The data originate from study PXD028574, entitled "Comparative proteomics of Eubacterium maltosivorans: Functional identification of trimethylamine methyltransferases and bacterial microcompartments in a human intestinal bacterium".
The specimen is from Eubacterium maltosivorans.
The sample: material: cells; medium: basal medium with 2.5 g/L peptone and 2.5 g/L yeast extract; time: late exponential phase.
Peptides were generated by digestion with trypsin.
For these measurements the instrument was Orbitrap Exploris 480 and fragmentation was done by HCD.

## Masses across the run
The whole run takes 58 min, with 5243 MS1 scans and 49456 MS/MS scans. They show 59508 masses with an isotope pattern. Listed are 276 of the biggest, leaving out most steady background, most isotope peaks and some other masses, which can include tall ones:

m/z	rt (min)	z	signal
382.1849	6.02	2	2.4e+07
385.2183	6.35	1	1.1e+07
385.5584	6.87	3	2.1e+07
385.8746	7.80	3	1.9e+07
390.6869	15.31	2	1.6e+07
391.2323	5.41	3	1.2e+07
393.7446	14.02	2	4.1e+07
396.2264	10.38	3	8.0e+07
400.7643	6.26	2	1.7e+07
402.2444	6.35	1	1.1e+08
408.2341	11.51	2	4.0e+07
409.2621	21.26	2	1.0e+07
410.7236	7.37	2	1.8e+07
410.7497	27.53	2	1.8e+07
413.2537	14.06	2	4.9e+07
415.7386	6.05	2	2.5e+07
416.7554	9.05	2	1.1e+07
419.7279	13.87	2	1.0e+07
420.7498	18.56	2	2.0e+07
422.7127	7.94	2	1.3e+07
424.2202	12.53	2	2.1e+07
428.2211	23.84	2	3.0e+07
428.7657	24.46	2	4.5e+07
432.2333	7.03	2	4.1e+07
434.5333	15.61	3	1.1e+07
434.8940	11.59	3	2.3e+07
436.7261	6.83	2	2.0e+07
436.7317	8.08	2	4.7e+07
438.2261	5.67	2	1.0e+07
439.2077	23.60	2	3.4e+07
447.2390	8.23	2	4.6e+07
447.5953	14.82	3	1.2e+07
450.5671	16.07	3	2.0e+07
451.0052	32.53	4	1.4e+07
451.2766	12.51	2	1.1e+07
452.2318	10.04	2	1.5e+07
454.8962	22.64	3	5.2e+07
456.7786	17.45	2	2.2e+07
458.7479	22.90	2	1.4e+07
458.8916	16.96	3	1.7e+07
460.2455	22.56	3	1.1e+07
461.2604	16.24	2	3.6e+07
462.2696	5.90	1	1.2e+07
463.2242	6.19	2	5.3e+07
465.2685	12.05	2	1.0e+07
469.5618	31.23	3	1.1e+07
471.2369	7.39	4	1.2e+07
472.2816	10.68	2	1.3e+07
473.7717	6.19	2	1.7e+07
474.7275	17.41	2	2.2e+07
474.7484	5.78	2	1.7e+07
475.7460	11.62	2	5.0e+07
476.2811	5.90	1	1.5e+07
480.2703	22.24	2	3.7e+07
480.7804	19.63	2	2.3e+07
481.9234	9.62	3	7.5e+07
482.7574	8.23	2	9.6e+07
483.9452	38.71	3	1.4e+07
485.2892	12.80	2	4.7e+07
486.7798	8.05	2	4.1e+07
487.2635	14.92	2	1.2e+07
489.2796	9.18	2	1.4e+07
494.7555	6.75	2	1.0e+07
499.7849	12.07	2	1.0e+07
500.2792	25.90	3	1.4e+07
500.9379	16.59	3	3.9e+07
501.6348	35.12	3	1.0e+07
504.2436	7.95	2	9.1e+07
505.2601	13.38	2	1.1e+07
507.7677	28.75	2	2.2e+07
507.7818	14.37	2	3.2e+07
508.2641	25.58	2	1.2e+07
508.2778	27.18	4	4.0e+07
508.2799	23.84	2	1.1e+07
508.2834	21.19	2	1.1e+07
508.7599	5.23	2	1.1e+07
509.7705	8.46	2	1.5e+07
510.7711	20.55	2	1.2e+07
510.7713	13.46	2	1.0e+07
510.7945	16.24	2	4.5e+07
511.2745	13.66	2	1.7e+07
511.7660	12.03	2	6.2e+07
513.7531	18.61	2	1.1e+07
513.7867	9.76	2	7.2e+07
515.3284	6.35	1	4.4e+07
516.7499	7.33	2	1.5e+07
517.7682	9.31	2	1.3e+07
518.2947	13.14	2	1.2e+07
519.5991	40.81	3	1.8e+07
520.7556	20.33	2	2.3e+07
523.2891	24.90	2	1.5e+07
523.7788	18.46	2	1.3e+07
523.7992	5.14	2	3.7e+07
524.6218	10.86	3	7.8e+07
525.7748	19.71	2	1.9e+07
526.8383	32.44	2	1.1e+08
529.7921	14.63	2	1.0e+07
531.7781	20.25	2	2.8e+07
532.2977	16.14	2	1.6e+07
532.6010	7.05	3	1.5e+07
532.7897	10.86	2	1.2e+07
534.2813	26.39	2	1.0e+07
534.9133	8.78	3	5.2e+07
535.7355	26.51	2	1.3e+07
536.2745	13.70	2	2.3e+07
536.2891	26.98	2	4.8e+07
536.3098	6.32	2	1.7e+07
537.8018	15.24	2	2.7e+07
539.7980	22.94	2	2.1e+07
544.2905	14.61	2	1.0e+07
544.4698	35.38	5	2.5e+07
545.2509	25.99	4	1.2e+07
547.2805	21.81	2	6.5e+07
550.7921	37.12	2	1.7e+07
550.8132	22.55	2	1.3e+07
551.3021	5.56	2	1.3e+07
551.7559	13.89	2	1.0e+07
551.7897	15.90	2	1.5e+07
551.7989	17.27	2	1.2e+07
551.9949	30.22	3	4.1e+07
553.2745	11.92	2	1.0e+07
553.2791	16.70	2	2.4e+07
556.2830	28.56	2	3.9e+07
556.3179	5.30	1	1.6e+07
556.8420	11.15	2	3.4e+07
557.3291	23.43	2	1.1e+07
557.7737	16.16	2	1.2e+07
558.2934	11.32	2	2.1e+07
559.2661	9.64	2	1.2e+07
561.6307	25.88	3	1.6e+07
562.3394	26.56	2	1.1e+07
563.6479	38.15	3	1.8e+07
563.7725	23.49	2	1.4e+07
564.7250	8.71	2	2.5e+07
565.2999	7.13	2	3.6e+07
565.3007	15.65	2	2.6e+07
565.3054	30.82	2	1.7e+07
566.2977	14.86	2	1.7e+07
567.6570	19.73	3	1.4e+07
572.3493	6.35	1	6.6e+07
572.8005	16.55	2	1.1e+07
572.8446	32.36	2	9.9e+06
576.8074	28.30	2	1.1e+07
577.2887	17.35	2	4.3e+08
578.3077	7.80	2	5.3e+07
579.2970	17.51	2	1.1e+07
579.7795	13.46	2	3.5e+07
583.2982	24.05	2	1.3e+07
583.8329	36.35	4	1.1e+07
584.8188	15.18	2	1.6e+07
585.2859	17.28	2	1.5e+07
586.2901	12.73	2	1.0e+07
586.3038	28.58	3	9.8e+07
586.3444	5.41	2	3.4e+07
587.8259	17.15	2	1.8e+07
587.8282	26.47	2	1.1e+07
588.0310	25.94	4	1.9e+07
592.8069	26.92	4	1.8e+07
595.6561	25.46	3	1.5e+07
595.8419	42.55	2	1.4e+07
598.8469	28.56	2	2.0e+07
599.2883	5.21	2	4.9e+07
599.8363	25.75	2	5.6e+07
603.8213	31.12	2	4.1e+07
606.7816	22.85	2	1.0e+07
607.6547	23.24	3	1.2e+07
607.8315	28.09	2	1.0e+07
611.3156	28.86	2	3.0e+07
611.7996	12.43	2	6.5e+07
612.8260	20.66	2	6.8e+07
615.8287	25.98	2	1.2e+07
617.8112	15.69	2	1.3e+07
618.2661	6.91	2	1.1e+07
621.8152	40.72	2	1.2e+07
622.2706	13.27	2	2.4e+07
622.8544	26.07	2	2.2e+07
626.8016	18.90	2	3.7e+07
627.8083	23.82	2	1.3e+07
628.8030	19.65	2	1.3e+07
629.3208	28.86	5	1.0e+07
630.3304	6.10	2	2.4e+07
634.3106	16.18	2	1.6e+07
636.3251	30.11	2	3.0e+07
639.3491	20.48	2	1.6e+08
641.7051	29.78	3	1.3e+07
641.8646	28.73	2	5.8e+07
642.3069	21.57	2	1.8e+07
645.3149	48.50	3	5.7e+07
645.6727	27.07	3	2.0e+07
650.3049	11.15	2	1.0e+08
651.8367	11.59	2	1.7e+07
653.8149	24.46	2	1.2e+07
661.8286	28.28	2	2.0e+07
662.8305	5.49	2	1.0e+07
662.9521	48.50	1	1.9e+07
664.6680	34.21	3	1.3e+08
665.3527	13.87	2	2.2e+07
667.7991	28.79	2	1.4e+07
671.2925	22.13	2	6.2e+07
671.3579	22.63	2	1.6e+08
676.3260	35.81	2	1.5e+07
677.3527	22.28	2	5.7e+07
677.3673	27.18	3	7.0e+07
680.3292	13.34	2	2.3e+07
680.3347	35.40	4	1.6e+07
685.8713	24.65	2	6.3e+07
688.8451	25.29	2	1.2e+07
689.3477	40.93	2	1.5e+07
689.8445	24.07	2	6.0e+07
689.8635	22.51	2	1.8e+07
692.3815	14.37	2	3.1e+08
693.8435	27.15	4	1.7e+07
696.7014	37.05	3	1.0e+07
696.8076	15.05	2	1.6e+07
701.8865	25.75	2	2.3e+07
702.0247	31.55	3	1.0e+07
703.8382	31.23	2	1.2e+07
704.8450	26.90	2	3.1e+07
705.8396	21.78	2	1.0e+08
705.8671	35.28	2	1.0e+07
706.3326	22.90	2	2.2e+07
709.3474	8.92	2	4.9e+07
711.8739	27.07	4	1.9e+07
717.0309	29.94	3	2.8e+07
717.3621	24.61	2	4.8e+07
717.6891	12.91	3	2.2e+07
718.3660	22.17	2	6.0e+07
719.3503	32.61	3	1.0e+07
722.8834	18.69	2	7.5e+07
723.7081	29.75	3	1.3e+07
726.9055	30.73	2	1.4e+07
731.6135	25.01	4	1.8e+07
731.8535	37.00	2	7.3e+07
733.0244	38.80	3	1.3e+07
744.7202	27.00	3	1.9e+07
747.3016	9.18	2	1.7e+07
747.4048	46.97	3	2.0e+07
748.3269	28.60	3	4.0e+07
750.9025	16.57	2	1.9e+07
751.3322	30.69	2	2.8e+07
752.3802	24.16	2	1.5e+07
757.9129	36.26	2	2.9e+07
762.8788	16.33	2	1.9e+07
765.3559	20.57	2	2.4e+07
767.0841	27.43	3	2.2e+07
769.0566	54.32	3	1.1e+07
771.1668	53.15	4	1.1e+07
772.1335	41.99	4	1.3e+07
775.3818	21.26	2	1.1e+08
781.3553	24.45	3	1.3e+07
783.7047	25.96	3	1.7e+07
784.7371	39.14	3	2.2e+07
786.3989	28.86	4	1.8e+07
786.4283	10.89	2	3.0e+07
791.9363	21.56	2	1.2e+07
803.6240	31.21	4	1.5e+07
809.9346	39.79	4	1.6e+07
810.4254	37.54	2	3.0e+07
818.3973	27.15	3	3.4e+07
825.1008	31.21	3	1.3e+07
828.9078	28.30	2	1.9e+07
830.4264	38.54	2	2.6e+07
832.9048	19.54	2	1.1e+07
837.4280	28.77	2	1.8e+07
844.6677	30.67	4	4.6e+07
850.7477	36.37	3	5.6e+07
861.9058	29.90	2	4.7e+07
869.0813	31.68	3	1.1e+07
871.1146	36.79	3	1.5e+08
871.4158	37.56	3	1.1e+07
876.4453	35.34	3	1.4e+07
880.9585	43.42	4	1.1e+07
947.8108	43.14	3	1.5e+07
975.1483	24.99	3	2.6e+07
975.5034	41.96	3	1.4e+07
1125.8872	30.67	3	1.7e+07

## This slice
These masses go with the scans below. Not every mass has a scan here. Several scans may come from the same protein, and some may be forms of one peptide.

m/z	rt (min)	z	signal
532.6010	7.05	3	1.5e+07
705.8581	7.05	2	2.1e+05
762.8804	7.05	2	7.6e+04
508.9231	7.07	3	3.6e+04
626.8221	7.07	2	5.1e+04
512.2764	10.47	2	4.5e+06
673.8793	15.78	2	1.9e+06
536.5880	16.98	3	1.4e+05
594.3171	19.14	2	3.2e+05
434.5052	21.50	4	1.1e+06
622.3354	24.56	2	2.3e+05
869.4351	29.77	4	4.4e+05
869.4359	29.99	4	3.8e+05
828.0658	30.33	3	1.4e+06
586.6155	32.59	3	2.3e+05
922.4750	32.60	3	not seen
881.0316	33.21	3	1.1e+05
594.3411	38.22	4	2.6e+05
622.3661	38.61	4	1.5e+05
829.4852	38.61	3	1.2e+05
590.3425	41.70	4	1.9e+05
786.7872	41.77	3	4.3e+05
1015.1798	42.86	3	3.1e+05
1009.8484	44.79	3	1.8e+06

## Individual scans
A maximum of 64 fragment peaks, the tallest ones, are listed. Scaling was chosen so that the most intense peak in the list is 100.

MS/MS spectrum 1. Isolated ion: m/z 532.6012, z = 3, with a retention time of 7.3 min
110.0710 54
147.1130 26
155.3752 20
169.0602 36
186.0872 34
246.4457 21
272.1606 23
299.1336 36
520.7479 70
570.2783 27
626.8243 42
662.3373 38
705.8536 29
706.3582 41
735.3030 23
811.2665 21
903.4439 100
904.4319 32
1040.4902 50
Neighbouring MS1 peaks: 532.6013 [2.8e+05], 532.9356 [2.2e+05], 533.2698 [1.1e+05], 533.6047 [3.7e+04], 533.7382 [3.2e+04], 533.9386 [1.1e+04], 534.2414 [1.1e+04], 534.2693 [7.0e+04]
Possible sequences:
  ANSAIVHGGYAEAHAK (confidence 90%)
Protein: FAD/NAD(P)-binding oxidoreductase (CPZ25_014625, A0A4P9CA88)
Peak annotations:
110.0710 imm(H)
147.1130 y1
169.0602 b2-NH3
186.0872 b2
272.1606 internal SAI
520.7479 y10 2+
570.2783 y11 2+
626.8243 y12 2+
662.3373 y13 2+
705.8536 y14 2+
706.3582 y14 2+ M+1
903.4439 y9
1040.4902 y10

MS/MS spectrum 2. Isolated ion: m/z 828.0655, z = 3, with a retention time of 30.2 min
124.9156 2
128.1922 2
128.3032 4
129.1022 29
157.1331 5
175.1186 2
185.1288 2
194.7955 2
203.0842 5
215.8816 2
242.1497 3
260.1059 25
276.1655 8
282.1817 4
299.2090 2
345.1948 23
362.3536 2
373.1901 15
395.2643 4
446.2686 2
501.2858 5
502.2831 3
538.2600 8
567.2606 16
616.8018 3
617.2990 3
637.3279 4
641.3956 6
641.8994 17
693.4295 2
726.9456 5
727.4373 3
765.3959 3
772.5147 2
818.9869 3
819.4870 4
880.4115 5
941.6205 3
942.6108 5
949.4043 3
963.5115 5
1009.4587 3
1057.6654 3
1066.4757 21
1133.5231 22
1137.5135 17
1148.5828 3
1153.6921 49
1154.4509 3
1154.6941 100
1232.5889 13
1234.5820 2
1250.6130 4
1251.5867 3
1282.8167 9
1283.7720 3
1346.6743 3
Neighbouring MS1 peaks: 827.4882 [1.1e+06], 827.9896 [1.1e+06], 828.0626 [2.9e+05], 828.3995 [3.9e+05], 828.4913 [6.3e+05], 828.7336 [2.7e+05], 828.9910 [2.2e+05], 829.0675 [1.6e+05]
Possible sequences:
  AIERTENGFDVIAGEDQVFDTR (confidence 99%)
Protein: FAD/NAD(P)-binding oxidoreductase (CPZ25_014625, A0A4P9CA88)
Peak annotations:
157.1331 a2
175.1186 y1
185.1288 b2
242.1497 internal IAG
276.1655 y2
538.2600 y4
567.2606 b10 2+
616.8018 b11 2+
617.2990 y11-NH3 2+
637.3279 y5
765.3959 y6
880.4115 y7
1009.4587 y8
1066.4757 y9
1133.5231 b10
1137.5135 y10
1232.5889 b11
1250.6130 y11
Probably mixed in: MAGLKPDAVIIVATVR, 2+, precursor 827.49. Ions: b2 203.0842, b3 260.1059, b4 373.1901, y4 446.2686, b5 501.2858, y11 1153.6921

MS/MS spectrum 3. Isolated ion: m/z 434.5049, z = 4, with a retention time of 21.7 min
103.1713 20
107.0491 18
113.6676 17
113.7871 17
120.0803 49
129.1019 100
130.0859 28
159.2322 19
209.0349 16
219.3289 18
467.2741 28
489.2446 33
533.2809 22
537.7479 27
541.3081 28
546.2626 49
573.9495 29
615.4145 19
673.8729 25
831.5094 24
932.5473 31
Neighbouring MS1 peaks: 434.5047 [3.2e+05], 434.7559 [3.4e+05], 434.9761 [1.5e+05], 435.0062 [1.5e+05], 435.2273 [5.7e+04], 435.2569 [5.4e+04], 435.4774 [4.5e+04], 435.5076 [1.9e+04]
Possible sequences:
  IFKEATLTTDKLNIK (confidence 90%)
Protein: FAD/NAD(P)-binding oxidoreductase (CPZ25_014625, A0A4P9CA88)
Peak annotations:
120.0803 imm(F)
129.1019 y1-H2O
130.0859 y1-NH3
541.3081 y14 3+
615.4145 y5
673.8729 y12 2+
831.5094 y7
932.5473 y8

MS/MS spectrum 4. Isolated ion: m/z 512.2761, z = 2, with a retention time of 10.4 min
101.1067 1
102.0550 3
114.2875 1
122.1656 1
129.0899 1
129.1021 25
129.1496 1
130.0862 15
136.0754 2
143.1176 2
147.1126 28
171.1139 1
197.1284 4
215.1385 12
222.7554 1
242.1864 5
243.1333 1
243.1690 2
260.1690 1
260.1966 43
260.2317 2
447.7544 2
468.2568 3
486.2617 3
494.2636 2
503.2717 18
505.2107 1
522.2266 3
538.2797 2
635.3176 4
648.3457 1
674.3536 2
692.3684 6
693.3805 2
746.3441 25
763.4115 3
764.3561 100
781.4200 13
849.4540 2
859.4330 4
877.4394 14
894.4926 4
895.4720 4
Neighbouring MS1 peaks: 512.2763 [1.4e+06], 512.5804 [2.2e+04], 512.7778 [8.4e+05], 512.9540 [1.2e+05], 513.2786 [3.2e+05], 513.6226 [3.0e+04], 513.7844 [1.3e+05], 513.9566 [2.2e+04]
Possible sequences:
  ELSRYDLK (confidence 90%)
Protein: FAD/NAD(P)-binding oxidoreductase (CPZ25_014625, A0A4P9CA88)
Peak annotations:
101.1067 imm(K)
102.0550 a1
129.1021 y1-H2O
130.0862 y1-NH3
136.0754 imm(Y)
147.1126 y1
215.1385 a2
242.1864 y2-H2O
243.1333 b2
243.1690 y2-NH3
260.1966 y2
447.7544 y7 2+
468.2568 b4-H2O
486.2617 b4
503.2717 precursor-H2O 2+
522.2266 internal SRYD
746.3441 b6-H2O
763.4115 y6-H2O
764.3561 b6
781.4200 y6
859.4330 b7-H2O
877.4394 b7

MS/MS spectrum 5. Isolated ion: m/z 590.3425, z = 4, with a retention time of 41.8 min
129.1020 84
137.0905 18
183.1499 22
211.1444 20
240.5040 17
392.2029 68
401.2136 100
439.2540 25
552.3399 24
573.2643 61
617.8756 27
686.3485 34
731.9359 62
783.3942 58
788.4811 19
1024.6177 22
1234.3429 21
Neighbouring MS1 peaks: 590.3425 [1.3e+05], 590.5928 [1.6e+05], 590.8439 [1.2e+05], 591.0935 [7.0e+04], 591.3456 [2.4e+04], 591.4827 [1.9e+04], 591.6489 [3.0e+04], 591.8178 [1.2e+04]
Possible sequences:
  ALKPMKEILPLLDLPLGDPER (confidence 90%)
Protein: FAD/NAD(P)-binding oxidoreductase (CPZ25_014625, A0A4P9CA88)
Peak annotations:
183.1499 internal LP-CO
211.1444 internal LP
392.2029 y7 2+
401.2136 y3
439.2540 internal PLLD
552.3399 b10-H2O 2+
573.2643 y5
617.8756 b11 2+
686.3485 y6
731.9359 b13 2+
783.3942 y7
788.4811 b14 2+
1024.6177 b9

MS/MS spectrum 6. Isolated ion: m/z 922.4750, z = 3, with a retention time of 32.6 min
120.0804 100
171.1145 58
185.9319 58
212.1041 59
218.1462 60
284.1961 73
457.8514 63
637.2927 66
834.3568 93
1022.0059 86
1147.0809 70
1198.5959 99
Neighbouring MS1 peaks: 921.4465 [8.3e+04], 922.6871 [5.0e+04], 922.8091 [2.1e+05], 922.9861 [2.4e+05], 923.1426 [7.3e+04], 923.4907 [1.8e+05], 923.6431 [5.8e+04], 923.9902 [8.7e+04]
Possible sequences:
  GILVTPTYHGNLLIGPDAVNDESVDR (confidence 60%)
  anything else (confidence 40%)
Protein: FAD/NAD(P)-binding oxidoreductase (CPZ25_014625, A0A4P9CA88), if the peptide is right
Peak annotations:
171.1145 b2
284.1961 b3
637.2927 y12 2+
834.3568 y7

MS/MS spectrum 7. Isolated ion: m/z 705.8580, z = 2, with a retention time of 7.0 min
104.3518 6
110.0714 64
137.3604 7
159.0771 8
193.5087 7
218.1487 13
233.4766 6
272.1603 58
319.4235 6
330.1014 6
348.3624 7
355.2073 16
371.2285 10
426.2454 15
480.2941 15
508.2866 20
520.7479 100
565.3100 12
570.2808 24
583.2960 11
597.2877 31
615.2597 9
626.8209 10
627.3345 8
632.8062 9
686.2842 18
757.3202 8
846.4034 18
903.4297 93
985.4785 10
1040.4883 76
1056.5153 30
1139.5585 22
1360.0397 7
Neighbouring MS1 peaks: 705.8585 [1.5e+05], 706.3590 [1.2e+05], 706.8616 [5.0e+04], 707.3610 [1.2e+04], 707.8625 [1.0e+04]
Compared with scan 1, the neutral mass is about 185.08 Da lighter. The two peak together, so the shorter may have broken off the longer in the ion source. The peaks in common include scan 1's y9, y10, y10 2+, y11 2+ and y12 2+.
Possible sequences:
  SAIVHGGYAEAHAK (confidence 99%)
Protein: FAD/NAD(P)-binding oxidoreductase (CPZ25_014625, A0A4P9CA88)
Peak annotations:
110.0714 imm(H)
159.0771 b2
218.1487 y2
272.1603 b3
355.2073 y3
371.2285 b4
426.2454 y4
480.2941 a5
508.2866 b5
520.7479 y10 2+
565.3100 b6
570.2808 y11 2+
597.2877 b12 2+
626.8209 y12 2+
632.8062 b13 2+
846.4034 y8
903.4297 y9
985.4785 b10
1040.4883 y10
1056.5153 b11
1139.5585 y11

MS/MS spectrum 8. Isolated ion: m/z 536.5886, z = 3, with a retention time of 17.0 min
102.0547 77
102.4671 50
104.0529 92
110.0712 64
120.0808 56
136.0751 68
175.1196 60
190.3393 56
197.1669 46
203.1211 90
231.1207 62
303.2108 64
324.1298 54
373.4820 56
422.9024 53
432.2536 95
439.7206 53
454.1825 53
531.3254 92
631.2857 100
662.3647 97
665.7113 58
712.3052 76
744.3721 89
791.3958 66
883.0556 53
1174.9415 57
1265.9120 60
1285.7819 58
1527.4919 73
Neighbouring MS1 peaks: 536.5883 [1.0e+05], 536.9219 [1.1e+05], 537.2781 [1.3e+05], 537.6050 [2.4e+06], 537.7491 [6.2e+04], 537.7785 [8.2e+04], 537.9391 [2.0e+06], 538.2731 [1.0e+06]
Possible sequences:
  DAHTASFSEMVEKR (confidence 99%)
Protein: Dihydrolipoamide acetyltransferase component of pyruvate dehydrogenase complex (CPZ25_008590, A0A4P9C7M7)
Peak annotations:
102.0547 imm(E)
104.0529 imm(M)
110.0712 imm(H)
120.0808 imm(F)
175.1196 y1
303.2108 y2
324.1298 b3
432.2536 y3
439.7206 y7 2+
531.3254 y4
662.3647 y5
712.3052 b7-H2O
791.3958 y6

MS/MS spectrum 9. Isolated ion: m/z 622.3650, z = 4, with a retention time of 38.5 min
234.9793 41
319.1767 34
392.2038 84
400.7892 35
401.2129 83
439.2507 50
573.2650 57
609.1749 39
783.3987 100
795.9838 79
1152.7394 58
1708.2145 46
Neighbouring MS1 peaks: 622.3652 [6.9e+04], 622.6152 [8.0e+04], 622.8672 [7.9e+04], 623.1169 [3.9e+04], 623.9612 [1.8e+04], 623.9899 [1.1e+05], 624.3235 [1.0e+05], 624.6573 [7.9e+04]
Against scan 5, the neutral mass is about 128.09 Da heavier. The peaks in common include scan 5's y3, y5, y7 and y7 2+. Moved by the same mass, divided by the ion's charge: that scan's b13 2+ to 795.9838 (b14 2+ here).
Possible sequences:
  KALKPMKEILPLLDLPLGDPER (confidence 60%)
  anything else (confidence 40%)
Protein: FAD/NAD(P)-binding oxidoreductase (CPZ25_014625, A0A4P9CA88), if the peptide is right
Peak annotations:
392.2038 y7 2+
401.2129 y3
573.2650 y5
783.3987 y7
795.9838 b14 2+
1152.7394 b10

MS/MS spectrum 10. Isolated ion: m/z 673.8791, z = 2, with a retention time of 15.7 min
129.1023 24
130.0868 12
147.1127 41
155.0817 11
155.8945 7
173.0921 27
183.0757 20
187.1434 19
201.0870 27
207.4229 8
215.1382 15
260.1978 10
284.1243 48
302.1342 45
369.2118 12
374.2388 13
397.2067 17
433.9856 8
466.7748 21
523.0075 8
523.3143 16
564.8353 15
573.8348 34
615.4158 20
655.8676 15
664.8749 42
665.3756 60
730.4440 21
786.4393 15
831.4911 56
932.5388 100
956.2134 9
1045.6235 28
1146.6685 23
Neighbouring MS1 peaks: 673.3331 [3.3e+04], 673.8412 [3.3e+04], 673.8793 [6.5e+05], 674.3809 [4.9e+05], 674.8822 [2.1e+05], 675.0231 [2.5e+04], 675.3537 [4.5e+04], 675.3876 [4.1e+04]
Relative to scan 3, the neutral mass is about 388.25 Da lighter. Recurring here: scan 3's y5, y7 and y8.
Possible sequences:
  EATLTTDKLNIK (confidence 99%)
Protein: FAD/NAD(P)-binding oxidoreductase (CPZ25_014625, A0A4P9CA88)
Peak annotations:
129.1023 y1-H2O
130.0868 y1-NH3
147.1127 y1
173.0921 a2
183.0757 b2-H2O
187.1434 internal TL-CO
201.0870 b2
215.1382 internal TL
260.1978 y2
284.1243 b3-H2O
302.1342 b3
374.2388 y3
397.2067 b4-H2O
466.7748 y8 2+
523.3143 y9 2+
564.8353 y10-H2O 2+
573.8348 y10 2+
615.4158 y5
664.8749 precursor-H2O 2+
665.3756 precursor-H2O 2+ M+1
730.4440 y6
831.4911 y7
932.5388 y8
1045.6235 y9
1146.6685 y10

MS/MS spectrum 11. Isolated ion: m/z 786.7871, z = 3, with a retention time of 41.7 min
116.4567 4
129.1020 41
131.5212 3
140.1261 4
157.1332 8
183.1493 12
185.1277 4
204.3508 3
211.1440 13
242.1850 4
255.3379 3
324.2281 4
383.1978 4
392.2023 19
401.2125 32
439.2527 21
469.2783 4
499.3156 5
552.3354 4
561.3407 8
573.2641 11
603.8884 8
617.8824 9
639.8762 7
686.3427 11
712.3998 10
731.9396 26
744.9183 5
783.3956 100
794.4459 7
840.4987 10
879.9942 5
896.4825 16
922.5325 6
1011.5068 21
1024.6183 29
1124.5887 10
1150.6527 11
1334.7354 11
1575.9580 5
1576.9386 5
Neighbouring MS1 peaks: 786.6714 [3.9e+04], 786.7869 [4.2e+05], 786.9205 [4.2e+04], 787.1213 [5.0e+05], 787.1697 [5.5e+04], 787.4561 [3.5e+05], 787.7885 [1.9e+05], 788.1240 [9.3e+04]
Same neutral mass as scan 5, in a different charge state and at about the same time. The peaks in common include that scan's b9, b11 2+, b13 2+, y3, y5, y6, y7 and y7 2+.
Possible sequences:
  ALKPMKEILPLLDLPLGDPER (confidence 99%)
Protein: FAD/NAD(P)-binding oxidoreductase (CPZ25_014625, A0A4P9CA88)
Peak annotations:
157.1332 a2
183.1493 internal LP-CO
185.1277 b2
211.1440 internal LP
242.1850 internal LK
324.2281 internal ILP
383.1978 y3-H2O
392.2023 y7 2+
401.2125 y3
439.2527 internal PLLD
552.3354 b10-H2O 2+
561.3407 b10 2+
573.2641 y5
617.8824 b11 2+
686.3427 y6
712.3998 internal PMKEIL
731.9396 b13 2+
783.3956 y7
896.4825 y8
1011.5068 y9
1024.6183 b9
1124.5887 y10
1334.7354 y12
1575.9580 b14

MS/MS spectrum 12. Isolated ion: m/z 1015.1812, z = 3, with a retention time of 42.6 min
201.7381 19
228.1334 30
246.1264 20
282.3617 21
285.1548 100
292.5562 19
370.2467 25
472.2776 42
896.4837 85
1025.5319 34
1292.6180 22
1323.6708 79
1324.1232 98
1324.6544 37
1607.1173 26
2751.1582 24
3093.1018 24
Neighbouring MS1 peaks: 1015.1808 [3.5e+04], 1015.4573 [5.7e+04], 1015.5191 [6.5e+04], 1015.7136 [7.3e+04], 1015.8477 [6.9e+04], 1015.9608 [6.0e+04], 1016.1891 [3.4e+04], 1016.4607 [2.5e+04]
Possible sequences:
  LNGLPDLEILDHDAIM(ox)EIEPNVNPEVK (confidence 60%)
  anything else (confidence 40%)
Protein: FAD/NAD(P)-binding oxidoreductase (CPZ25_014625, A0A4P9CA88), if the peptide is right
Peak annotations:
228.1334 b2
285.1548 b3
472.2776 y4
896.4837 y8
1025.5319 y9
1323.6708 y23 2+

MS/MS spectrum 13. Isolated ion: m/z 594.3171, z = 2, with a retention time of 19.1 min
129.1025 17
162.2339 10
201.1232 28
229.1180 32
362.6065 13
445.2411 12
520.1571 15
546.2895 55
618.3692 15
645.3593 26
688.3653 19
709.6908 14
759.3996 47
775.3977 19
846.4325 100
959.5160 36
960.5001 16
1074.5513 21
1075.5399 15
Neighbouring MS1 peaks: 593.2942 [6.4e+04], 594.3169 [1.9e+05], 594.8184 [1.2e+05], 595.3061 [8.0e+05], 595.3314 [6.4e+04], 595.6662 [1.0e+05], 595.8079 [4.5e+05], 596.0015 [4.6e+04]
Possible sequences:
  IDLSNVTGSGPK (confidence 99%)
Protein: Dihydrolipoamide acetyltransferase component of pyruvate dehydrogenase complex (CPZ25_008590, A0A4P9C7M7)
Peak annotations:
129.1025 y1-H2O
201.1232 a2
229.1180 b2
445.2411 y5
546.2895 y6
645.3593 y7
759.3996 y8
846.4325 y9
959.5160 y10
1074.5513 y11

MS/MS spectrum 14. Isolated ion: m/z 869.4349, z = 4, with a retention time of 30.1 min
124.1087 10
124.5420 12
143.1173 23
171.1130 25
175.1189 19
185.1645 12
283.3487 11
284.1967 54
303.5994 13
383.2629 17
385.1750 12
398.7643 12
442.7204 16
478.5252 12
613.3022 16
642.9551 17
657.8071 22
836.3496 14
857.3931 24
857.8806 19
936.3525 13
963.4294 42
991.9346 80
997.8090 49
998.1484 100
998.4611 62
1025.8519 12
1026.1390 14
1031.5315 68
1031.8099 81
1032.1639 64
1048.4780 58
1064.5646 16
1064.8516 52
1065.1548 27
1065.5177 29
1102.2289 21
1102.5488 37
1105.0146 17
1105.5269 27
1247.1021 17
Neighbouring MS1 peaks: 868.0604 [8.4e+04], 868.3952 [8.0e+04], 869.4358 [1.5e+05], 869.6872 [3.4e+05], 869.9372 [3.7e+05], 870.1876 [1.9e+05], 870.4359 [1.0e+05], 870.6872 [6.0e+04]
Possible sequences:
  GILVTPTYHGNLLIGPDAVNDESVDRDTHAER (confidence 90%)
Protein: FAD/NAD(P)-binding oxidoreductase (CPZ25_014625, A0A4P9CA88)
Peak annotations:
143.1173 a2
171.1130 b2
175.1189 y1
284.1967 b3
383.2629 b4
442.7204 y7 2+
613.3022 y5
657.8071 y11 2+
857.3931 y15 2+
963.4294 y17 2+
991.9346 y18 2+
997.8090 y27 3+
998.1484 y27 3+ M+1
1048.4780 y19 2+
1102.2289 y30 3+
1105.0146 y20 2+
1247.1021 y23 2+

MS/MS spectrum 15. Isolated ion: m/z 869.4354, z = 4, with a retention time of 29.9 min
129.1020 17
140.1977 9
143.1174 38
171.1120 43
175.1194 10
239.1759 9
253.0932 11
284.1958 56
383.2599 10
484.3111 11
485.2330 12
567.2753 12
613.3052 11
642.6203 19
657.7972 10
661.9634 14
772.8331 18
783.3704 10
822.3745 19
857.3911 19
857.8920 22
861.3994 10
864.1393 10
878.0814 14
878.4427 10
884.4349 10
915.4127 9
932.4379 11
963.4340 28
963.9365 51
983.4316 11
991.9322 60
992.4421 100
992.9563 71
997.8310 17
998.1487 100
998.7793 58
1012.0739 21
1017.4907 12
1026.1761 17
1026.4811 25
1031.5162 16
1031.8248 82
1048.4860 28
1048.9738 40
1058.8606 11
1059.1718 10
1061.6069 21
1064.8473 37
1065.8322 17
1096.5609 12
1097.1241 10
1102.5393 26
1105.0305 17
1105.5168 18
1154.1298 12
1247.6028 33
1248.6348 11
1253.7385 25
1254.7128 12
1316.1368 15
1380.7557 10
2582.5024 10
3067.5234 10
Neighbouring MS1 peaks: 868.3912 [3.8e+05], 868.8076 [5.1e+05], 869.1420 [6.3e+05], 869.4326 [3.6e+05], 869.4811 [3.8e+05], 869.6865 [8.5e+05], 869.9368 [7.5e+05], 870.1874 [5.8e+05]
Same precursor as scan 14 and at about the same time. Recurring here: that scan's y5, y11 2+, y15 2+, y17 2+, y18 2+, y19 2+, y20 2+ and y27 3+.
Possible sequences:
  GILVTPTYHGNLLIGPDAVNDESVDRDTHAER (confidence 90%)
Protein: FAD/NAD(P)-binding oxidoreductase (CPZ25_014625, A0A4P9CA88)
Peak annotations:
143.1174 a2
171.1120 b2
175.1194 y1
284.1958 b3
383.2599 b4
484.3111 b5
613.3052 y5
642.6203 y17 3+
657.7972 y11 2+
857.3911 y15 2+
857.8920 y15 2+ M+1
884.4349 y7
963.4340 y17 2+
963.9365 y17 2+ M+1
983.4316 y18-NH3 2+
991.9322 y18 2+
992.4421 y18 2+ M+1
997.8310 y27 3+
1048.4860 y19 2+
1105.0305 y20 2+

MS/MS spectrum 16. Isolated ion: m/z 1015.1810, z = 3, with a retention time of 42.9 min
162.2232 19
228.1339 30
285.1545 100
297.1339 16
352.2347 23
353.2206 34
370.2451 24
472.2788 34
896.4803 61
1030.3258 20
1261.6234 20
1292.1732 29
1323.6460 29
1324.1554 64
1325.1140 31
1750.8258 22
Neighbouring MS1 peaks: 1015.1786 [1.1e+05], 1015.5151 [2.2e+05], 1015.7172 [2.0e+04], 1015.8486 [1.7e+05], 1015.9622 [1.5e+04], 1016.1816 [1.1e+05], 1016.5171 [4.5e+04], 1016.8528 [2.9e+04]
Possible sequences:
  LNGLPDLEILDHDAIM(ox)EIEPNVNPEVK (confidence 60%)
  anything else (confidence 40%)
Protein: FAD/NAD(P)-binding oxidoreductase (CPZ25_014625, A0A4P9CA88), if the peptide is right
Peak annotations:
228.1339 b2
285.1545 b3
472.2788 y4
896.4803 y8
1323.6460 y23 2+
1324.1554 y23 2+ M+1

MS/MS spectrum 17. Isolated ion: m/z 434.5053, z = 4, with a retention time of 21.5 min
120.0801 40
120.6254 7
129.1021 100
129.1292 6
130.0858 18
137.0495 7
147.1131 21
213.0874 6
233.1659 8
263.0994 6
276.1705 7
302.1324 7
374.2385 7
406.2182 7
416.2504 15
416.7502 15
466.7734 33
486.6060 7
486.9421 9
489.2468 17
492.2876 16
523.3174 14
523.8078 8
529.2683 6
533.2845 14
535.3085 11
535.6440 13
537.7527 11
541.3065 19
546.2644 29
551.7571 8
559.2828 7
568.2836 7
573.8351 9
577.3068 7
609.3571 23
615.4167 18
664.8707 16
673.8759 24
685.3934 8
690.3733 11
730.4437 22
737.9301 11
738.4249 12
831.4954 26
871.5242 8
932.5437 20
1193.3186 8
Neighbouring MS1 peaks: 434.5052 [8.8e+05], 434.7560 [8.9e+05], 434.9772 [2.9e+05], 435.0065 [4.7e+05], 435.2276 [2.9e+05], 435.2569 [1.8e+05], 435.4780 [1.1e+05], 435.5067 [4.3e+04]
The same precursor as scan 3 and at about the same time. Shared peaks include scan 3's y5, y7, y8, y12 2+ and y14 3+.
Possible sequences:
  IFKEATLTTDKLNIK (confidence 99%)
Protein: FAD/NAD(P)-binding oxidoreductase (CPZ25_014625, A0A4P9CA88)
Peak annotations:
120.0801 imm(F)
129.1021 y1-H2O
130.0858 y1-NH3
147.1131 y1
233.1659 a2
276.1705 internal FK
302.1324 internal EAT
374.2385 y3
416.2504 y7 2+
416.7502 y7 2+ M+1
466.7734 y8 2+
492.2876 y13 3+
523.3174 y9 2+
541.3065 y14 3+
573.8351 y10 2+
609.3571 y11 2+
615.4167 y5
664.8707 y12-H2O 2+
673.8759 y12 2+
690.3733 b6
730.4437 y6
737.9301 y13 2+
831.4954 y7
932.5437 y8

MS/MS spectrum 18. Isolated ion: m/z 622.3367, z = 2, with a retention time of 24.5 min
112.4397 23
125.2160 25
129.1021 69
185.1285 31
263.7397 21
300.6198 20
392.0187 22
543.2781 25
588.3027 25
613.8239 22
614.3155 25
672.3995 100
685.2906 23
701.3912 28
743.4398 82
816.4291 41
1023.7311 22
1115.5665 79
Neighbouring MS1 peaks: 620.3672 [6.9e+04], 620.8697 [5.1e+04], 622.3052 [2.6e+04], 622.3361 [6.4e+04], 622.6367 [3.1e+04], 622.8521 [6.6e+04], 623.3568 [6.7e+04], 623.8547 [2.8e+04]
Possible sequences:
  KGLEDLLENGR (confidence 90%)
Protein: FAD/NAD(P)-binding oxidoreductase (CPZ25_014625, A0A4P9CA88)
Peak annotations:
543.2781 b5
588.3027 y5
613.8239 precursor-NH3 2+
701.3912 y6
816.4291 y7
1115.5665 y10

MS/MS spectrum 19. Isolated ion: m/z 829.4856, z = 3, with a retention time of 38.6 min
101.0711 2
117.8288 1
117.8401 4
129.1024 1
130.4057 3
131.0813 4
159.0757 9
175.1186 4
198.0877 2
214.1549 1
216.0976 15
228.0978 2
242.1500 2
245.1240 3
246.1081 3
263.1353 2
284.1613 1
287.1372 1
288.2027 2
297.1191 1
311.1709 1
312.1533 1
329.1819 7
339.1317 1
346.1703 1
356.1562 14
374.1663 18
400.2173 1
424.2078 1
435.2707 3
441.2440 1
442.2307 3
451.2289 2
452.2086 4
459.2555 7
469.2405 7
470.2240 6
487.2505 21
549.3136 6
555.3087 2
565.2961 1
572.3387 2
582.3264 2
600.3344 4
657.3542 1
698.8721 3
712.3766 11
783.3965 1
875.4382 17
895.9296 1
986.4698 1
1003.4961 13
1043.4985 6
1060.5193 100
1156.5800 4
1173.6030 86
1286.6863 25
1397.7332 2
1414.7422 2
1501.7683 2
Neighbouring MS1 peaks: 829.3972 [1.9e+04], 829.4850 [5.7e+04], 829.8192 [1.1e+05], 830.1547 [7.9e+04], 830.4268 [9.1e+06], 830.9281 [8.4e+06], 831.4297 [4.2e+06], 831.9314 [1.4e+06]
Possible sequences:
  KALKPMKEILPLLDLPLGDPER (confidence 60%)
  anything else (confidence 40%)
Protein: FAD/NAD(P)-binding oxidoreductase (CPZ25_014625, A0A4P9CA88), if the peptide is right
Peak annotations:
175.1186 y1
287.1372 y5 2+
783.3965 y7
Probably mixed in: SASQIIGQYYNFLR, 2+, precursor 830.43. Ions: b2 159.0757, b3 246.1081, y2 288.2027, b4 374.1663, y3 435.2707, b5 487.2505, y4 549.3136, b6 600.3344, b7 657.3542, y5 712.3766, y6 875.4382, y7 1003.4961, y8 1060.5193, y9 1173.6030, y10 1286.6863, y11 1414.7422

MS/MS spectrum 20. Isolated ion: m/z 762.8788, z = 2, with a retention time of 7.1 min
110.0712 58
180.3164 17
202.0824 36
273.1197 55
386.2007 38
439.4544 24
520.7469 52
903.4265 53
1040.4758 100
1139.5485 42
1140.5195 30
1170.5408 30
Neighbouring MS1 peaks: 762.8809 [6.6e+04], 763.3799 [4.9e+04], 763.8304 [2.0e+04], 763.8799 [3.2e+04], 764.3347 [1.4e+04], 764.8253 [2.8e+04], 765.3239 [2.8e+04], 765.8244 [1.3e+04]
Against scan 1, this peptide measures about 71.04 Da lighter. The two peak together, so the shorter may have broken off the longer in the ion source. Shared peaks include that scan's y9, y10 and y10 2+.
Possible sequences:
  NSAIVHGGYAEAHAK (confidence 90%)
Protein: FAD/NAD(P)-binding oxidoreductase (CPZ25_014625, A0A4P9CA88)
Peak annotations:
110.0712 imm(H)
202.0824 b2
273.1197 b3
386.2007 b4
520.7469 y10 2+
903.4265 y9
1040.4758 y10
1139.5485 y11
1170.5408 b12

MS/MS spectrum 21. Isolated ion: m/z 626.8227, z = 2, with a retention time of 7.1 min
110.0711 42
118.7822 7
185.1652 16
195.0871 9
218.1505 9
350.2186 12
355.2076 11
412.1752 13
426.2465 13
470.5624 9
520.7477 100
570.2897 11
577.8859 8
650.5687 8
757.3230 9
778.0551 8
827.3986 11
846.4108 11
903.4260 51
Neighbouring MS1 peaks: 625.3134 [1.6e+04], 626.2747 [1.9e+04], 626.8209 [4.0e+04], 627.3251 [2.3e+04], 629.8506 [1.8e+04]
Against scan 7, this peptide measures about 158.07 Da lighter. The two peak together, so the shorter may have broken off the longer in the ion source. Shared peaks include scan 7's y2, y3, y4, y8, y9, y10 2+ and y11 2+. Moved by the same mass: scan 7's b5 to 350.2186 (b3 here), b10 to 827.3986 (b8 here).
Possible sequences:
  IVHGGYAEAHAK (confidence 99%)
Protein: FAD/NAD(P)-binding oxidoreductase (CPZ25_014625, A0A4P9CA88)
Peak annotations:
110.0711 imm(H)
185.1652 a2
195.0871 internal HG
218.1505 y2
350.2186 b3
355.2076 y3
426.2465 y4
520.7477 y10 2+
570.2897 y11 2+
827.3986 b8
846.4108 y8
903.4260 y9

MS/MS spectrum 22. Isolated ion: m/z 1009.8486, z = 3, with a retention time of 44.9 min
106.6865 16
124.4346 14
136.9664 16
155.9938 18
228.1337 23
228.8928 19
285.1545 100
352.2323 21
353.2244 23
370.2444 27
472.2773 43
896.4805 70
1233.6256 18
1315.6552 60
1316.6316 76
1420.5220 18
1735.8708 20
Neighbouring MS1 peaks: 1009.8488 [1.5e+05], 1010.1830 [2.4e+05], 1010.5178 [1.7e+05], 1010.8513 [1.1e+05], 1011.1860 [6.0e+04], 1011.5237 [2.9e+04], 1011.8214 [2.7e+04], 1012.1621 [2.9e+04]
Possible sequences:
  LNGLPDLEILDHDAIMEIEPNVNPEVK (confidence 60%)
  anything else (confidence 40%)
Protein: FAD/NAD(P)-binding oxidoreductase (CPZ25_014625, A0A4P9CA88), if the peptide is right
Peak annotations:
228.1337 b2
285.1545 b3
472.2773 y4
896.4805 y8
1315.6552 y23 2+

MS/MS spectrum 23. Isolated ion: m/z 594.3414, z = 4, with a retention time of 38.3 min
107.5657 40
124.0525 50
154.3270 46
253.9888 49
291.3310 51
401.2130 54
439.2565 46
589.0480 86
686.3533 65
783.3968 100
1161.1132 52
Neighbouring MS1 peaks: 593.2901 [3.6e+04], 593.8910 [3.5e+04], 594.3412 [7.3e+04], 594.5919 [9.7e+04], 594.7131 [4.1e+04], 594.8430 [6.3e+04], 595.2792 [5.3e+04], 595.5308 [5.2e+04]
Compared with scan 5, this peptide measures about 16.00 Da heavier. Recurring here: that scan's y3, y6 and y7.
Possible sequences:
  ALKPM(ox)KEILPLLDLPLGDPER (confidence 60%)
  anything else (confidence 40%)
Protein: FAD/NAD(P)-binding oxidoreductase (CPZ25_014625, A0A4P9CA88), if the peptide is right
Peak annotations:
401.2130 y3
439.2565 internal PLLD
686.3533 y6
783.3968 y7

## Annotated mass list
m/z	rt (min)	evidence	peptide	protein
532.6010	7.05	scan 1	ANSAIVHGGYAEAHAK	FAD/NAD(P)-binding oxidoreductase (A0A4P9CA88)
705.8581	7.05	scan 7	SAIVHGGYAEAHAK	FAD/NAD(P)-binding oxidoreductase (A0A4P9CA88)
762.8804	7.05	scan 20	NSAIVHGGYAEAHAK	FAD/NAD(P)-binding oxidoreductase (A0A4P9CA88)
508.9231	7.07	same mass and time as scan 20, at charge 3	NSAIVHGGYAEAHAK	FAD/NAD(P)-binding oxidoreductase (A0A4P9CA88)
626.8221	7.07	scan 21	IVHGGYAEAHAK	FAD/NAD(P)-binding oxidoreductase (A0A4P9CA88)
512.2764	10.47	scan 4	ELSRYDLK	FAD/NAD(P)-binding oxidoreductase (A0A4P9CA88)
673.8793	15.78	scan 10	EATLTTDKLNIK	FAD/NAD(P)-binding oxidoreductase (A0A4P9CA88)
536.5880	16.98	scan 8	DAHTASFSEMVEKR	Dihydrolipoamide acetyltransferase component of pyruvate dehydrogenase complex (A0A4P9C7M7)
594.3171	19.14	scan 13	IDLSNVTGSGPK	Dihydrolipoamide acetyltransferase component of pyruvate dehydrogenase complex (A0A4P9C7M7)
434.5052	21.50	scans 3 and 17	IFKEATLTTDKLNIK	FAD/NAD(P)-binding oxidoreductase (A0A4P9CA88)
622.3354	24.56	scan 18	KGLEDLLENGR	FAD/NAD(P)-binding oxidoreductase (A0A4P9CA88)
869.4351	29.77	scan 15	GILVTPTYHGNLLIGPDAVNDESVDRDTHAER	FAD/NAD(P)-binding oxidoreductase (A0A4P9CA88)
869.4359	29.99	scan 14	GILVTPTYHGNLLIGPDAVNDESVDRDTHAER	FAD/NAD(P)-binding oxidoreductase (A0A4P9CA88)
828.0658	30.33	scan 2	AIERTENGFDVIAGEDQVFDTR	FAD/NAD(P)-binding oxidoreductase (A0A4P9CA88)
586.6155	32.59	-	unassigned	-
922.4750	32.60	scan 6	GILVTPTYHGNLLIGPDAVNDESVDR (uncertain)	FAD/NAD(P)-binding oxidoreductase (A0A4P9CA88), if the peptide is right
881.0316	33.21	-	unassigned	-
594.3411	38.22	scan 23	ALKPM(ox)KEILPLLDLPLGDPER (uncertain)	FAD/NAD(P)-binding oxidoreductase (A0A4P9CA88), if the peptide is right
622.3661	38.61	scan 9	KALKPMKEILPLLDLPLGDPER (uncertain)	FAD/NAD(P)-binding oxidoreductase (A0A4P9CA88), if the peptide is right
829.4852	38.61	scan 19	KALKPMKEILPLLDLPLGDPER (uncertain)	FAD/NAD(P)-binding oxidoreductase (A0A4P9CA88), if the peptide is right
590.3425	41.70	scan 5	ALKPMKEILPLLDLPLGDPER	FAD/NAD(P)-binding oxidoreductase (A0A4P9CA88)
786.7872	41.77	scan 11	ALKPMKEILPLLDLPLGDPER	FAD/NAD(P)-binding oxidoreductase (A0A4P9CA88)
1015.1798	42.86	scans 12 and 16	LNGLPDLEILDHDAIM(ox)EIEPNVNPEVK (uncertain)	FAD/NAD(P)-binding oxidoreductase (A0A4P9CA88), if the peptide is right
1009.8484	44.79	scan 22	LNGLPDLEILDHDAIMEIEPNVNPEVK (uncertain)	FAD/NAD(P)-binding oxidoreductase (A0A4P9CA88), if the peptide is right

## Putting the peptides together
- Scans 1, 2, 3, 4, 5, 7, 10, 11, 14, 15, 17, 18, 20 and 21: 11 peptides of FAD/NAD(P)-binding oxidoreductase (CPZ25_014625, A0A4P9CA88). These scans cover residues 19-26, 43-58, 98-108, 174-195, 251-282, 286-300 and 378-398 of its 489 residues. Scans 6, 9, 12, 16, 19, 22 and 23 may belong here too.
- Scans 8 and 13: 2 peptides of Dihydrolipoamide acetyltransferase component of pyruvate dehydrogenase complex (CPZ25_008590, A0A4P9C7M7). These scans cover residues 142-153 and 498-511 of its 615 residues.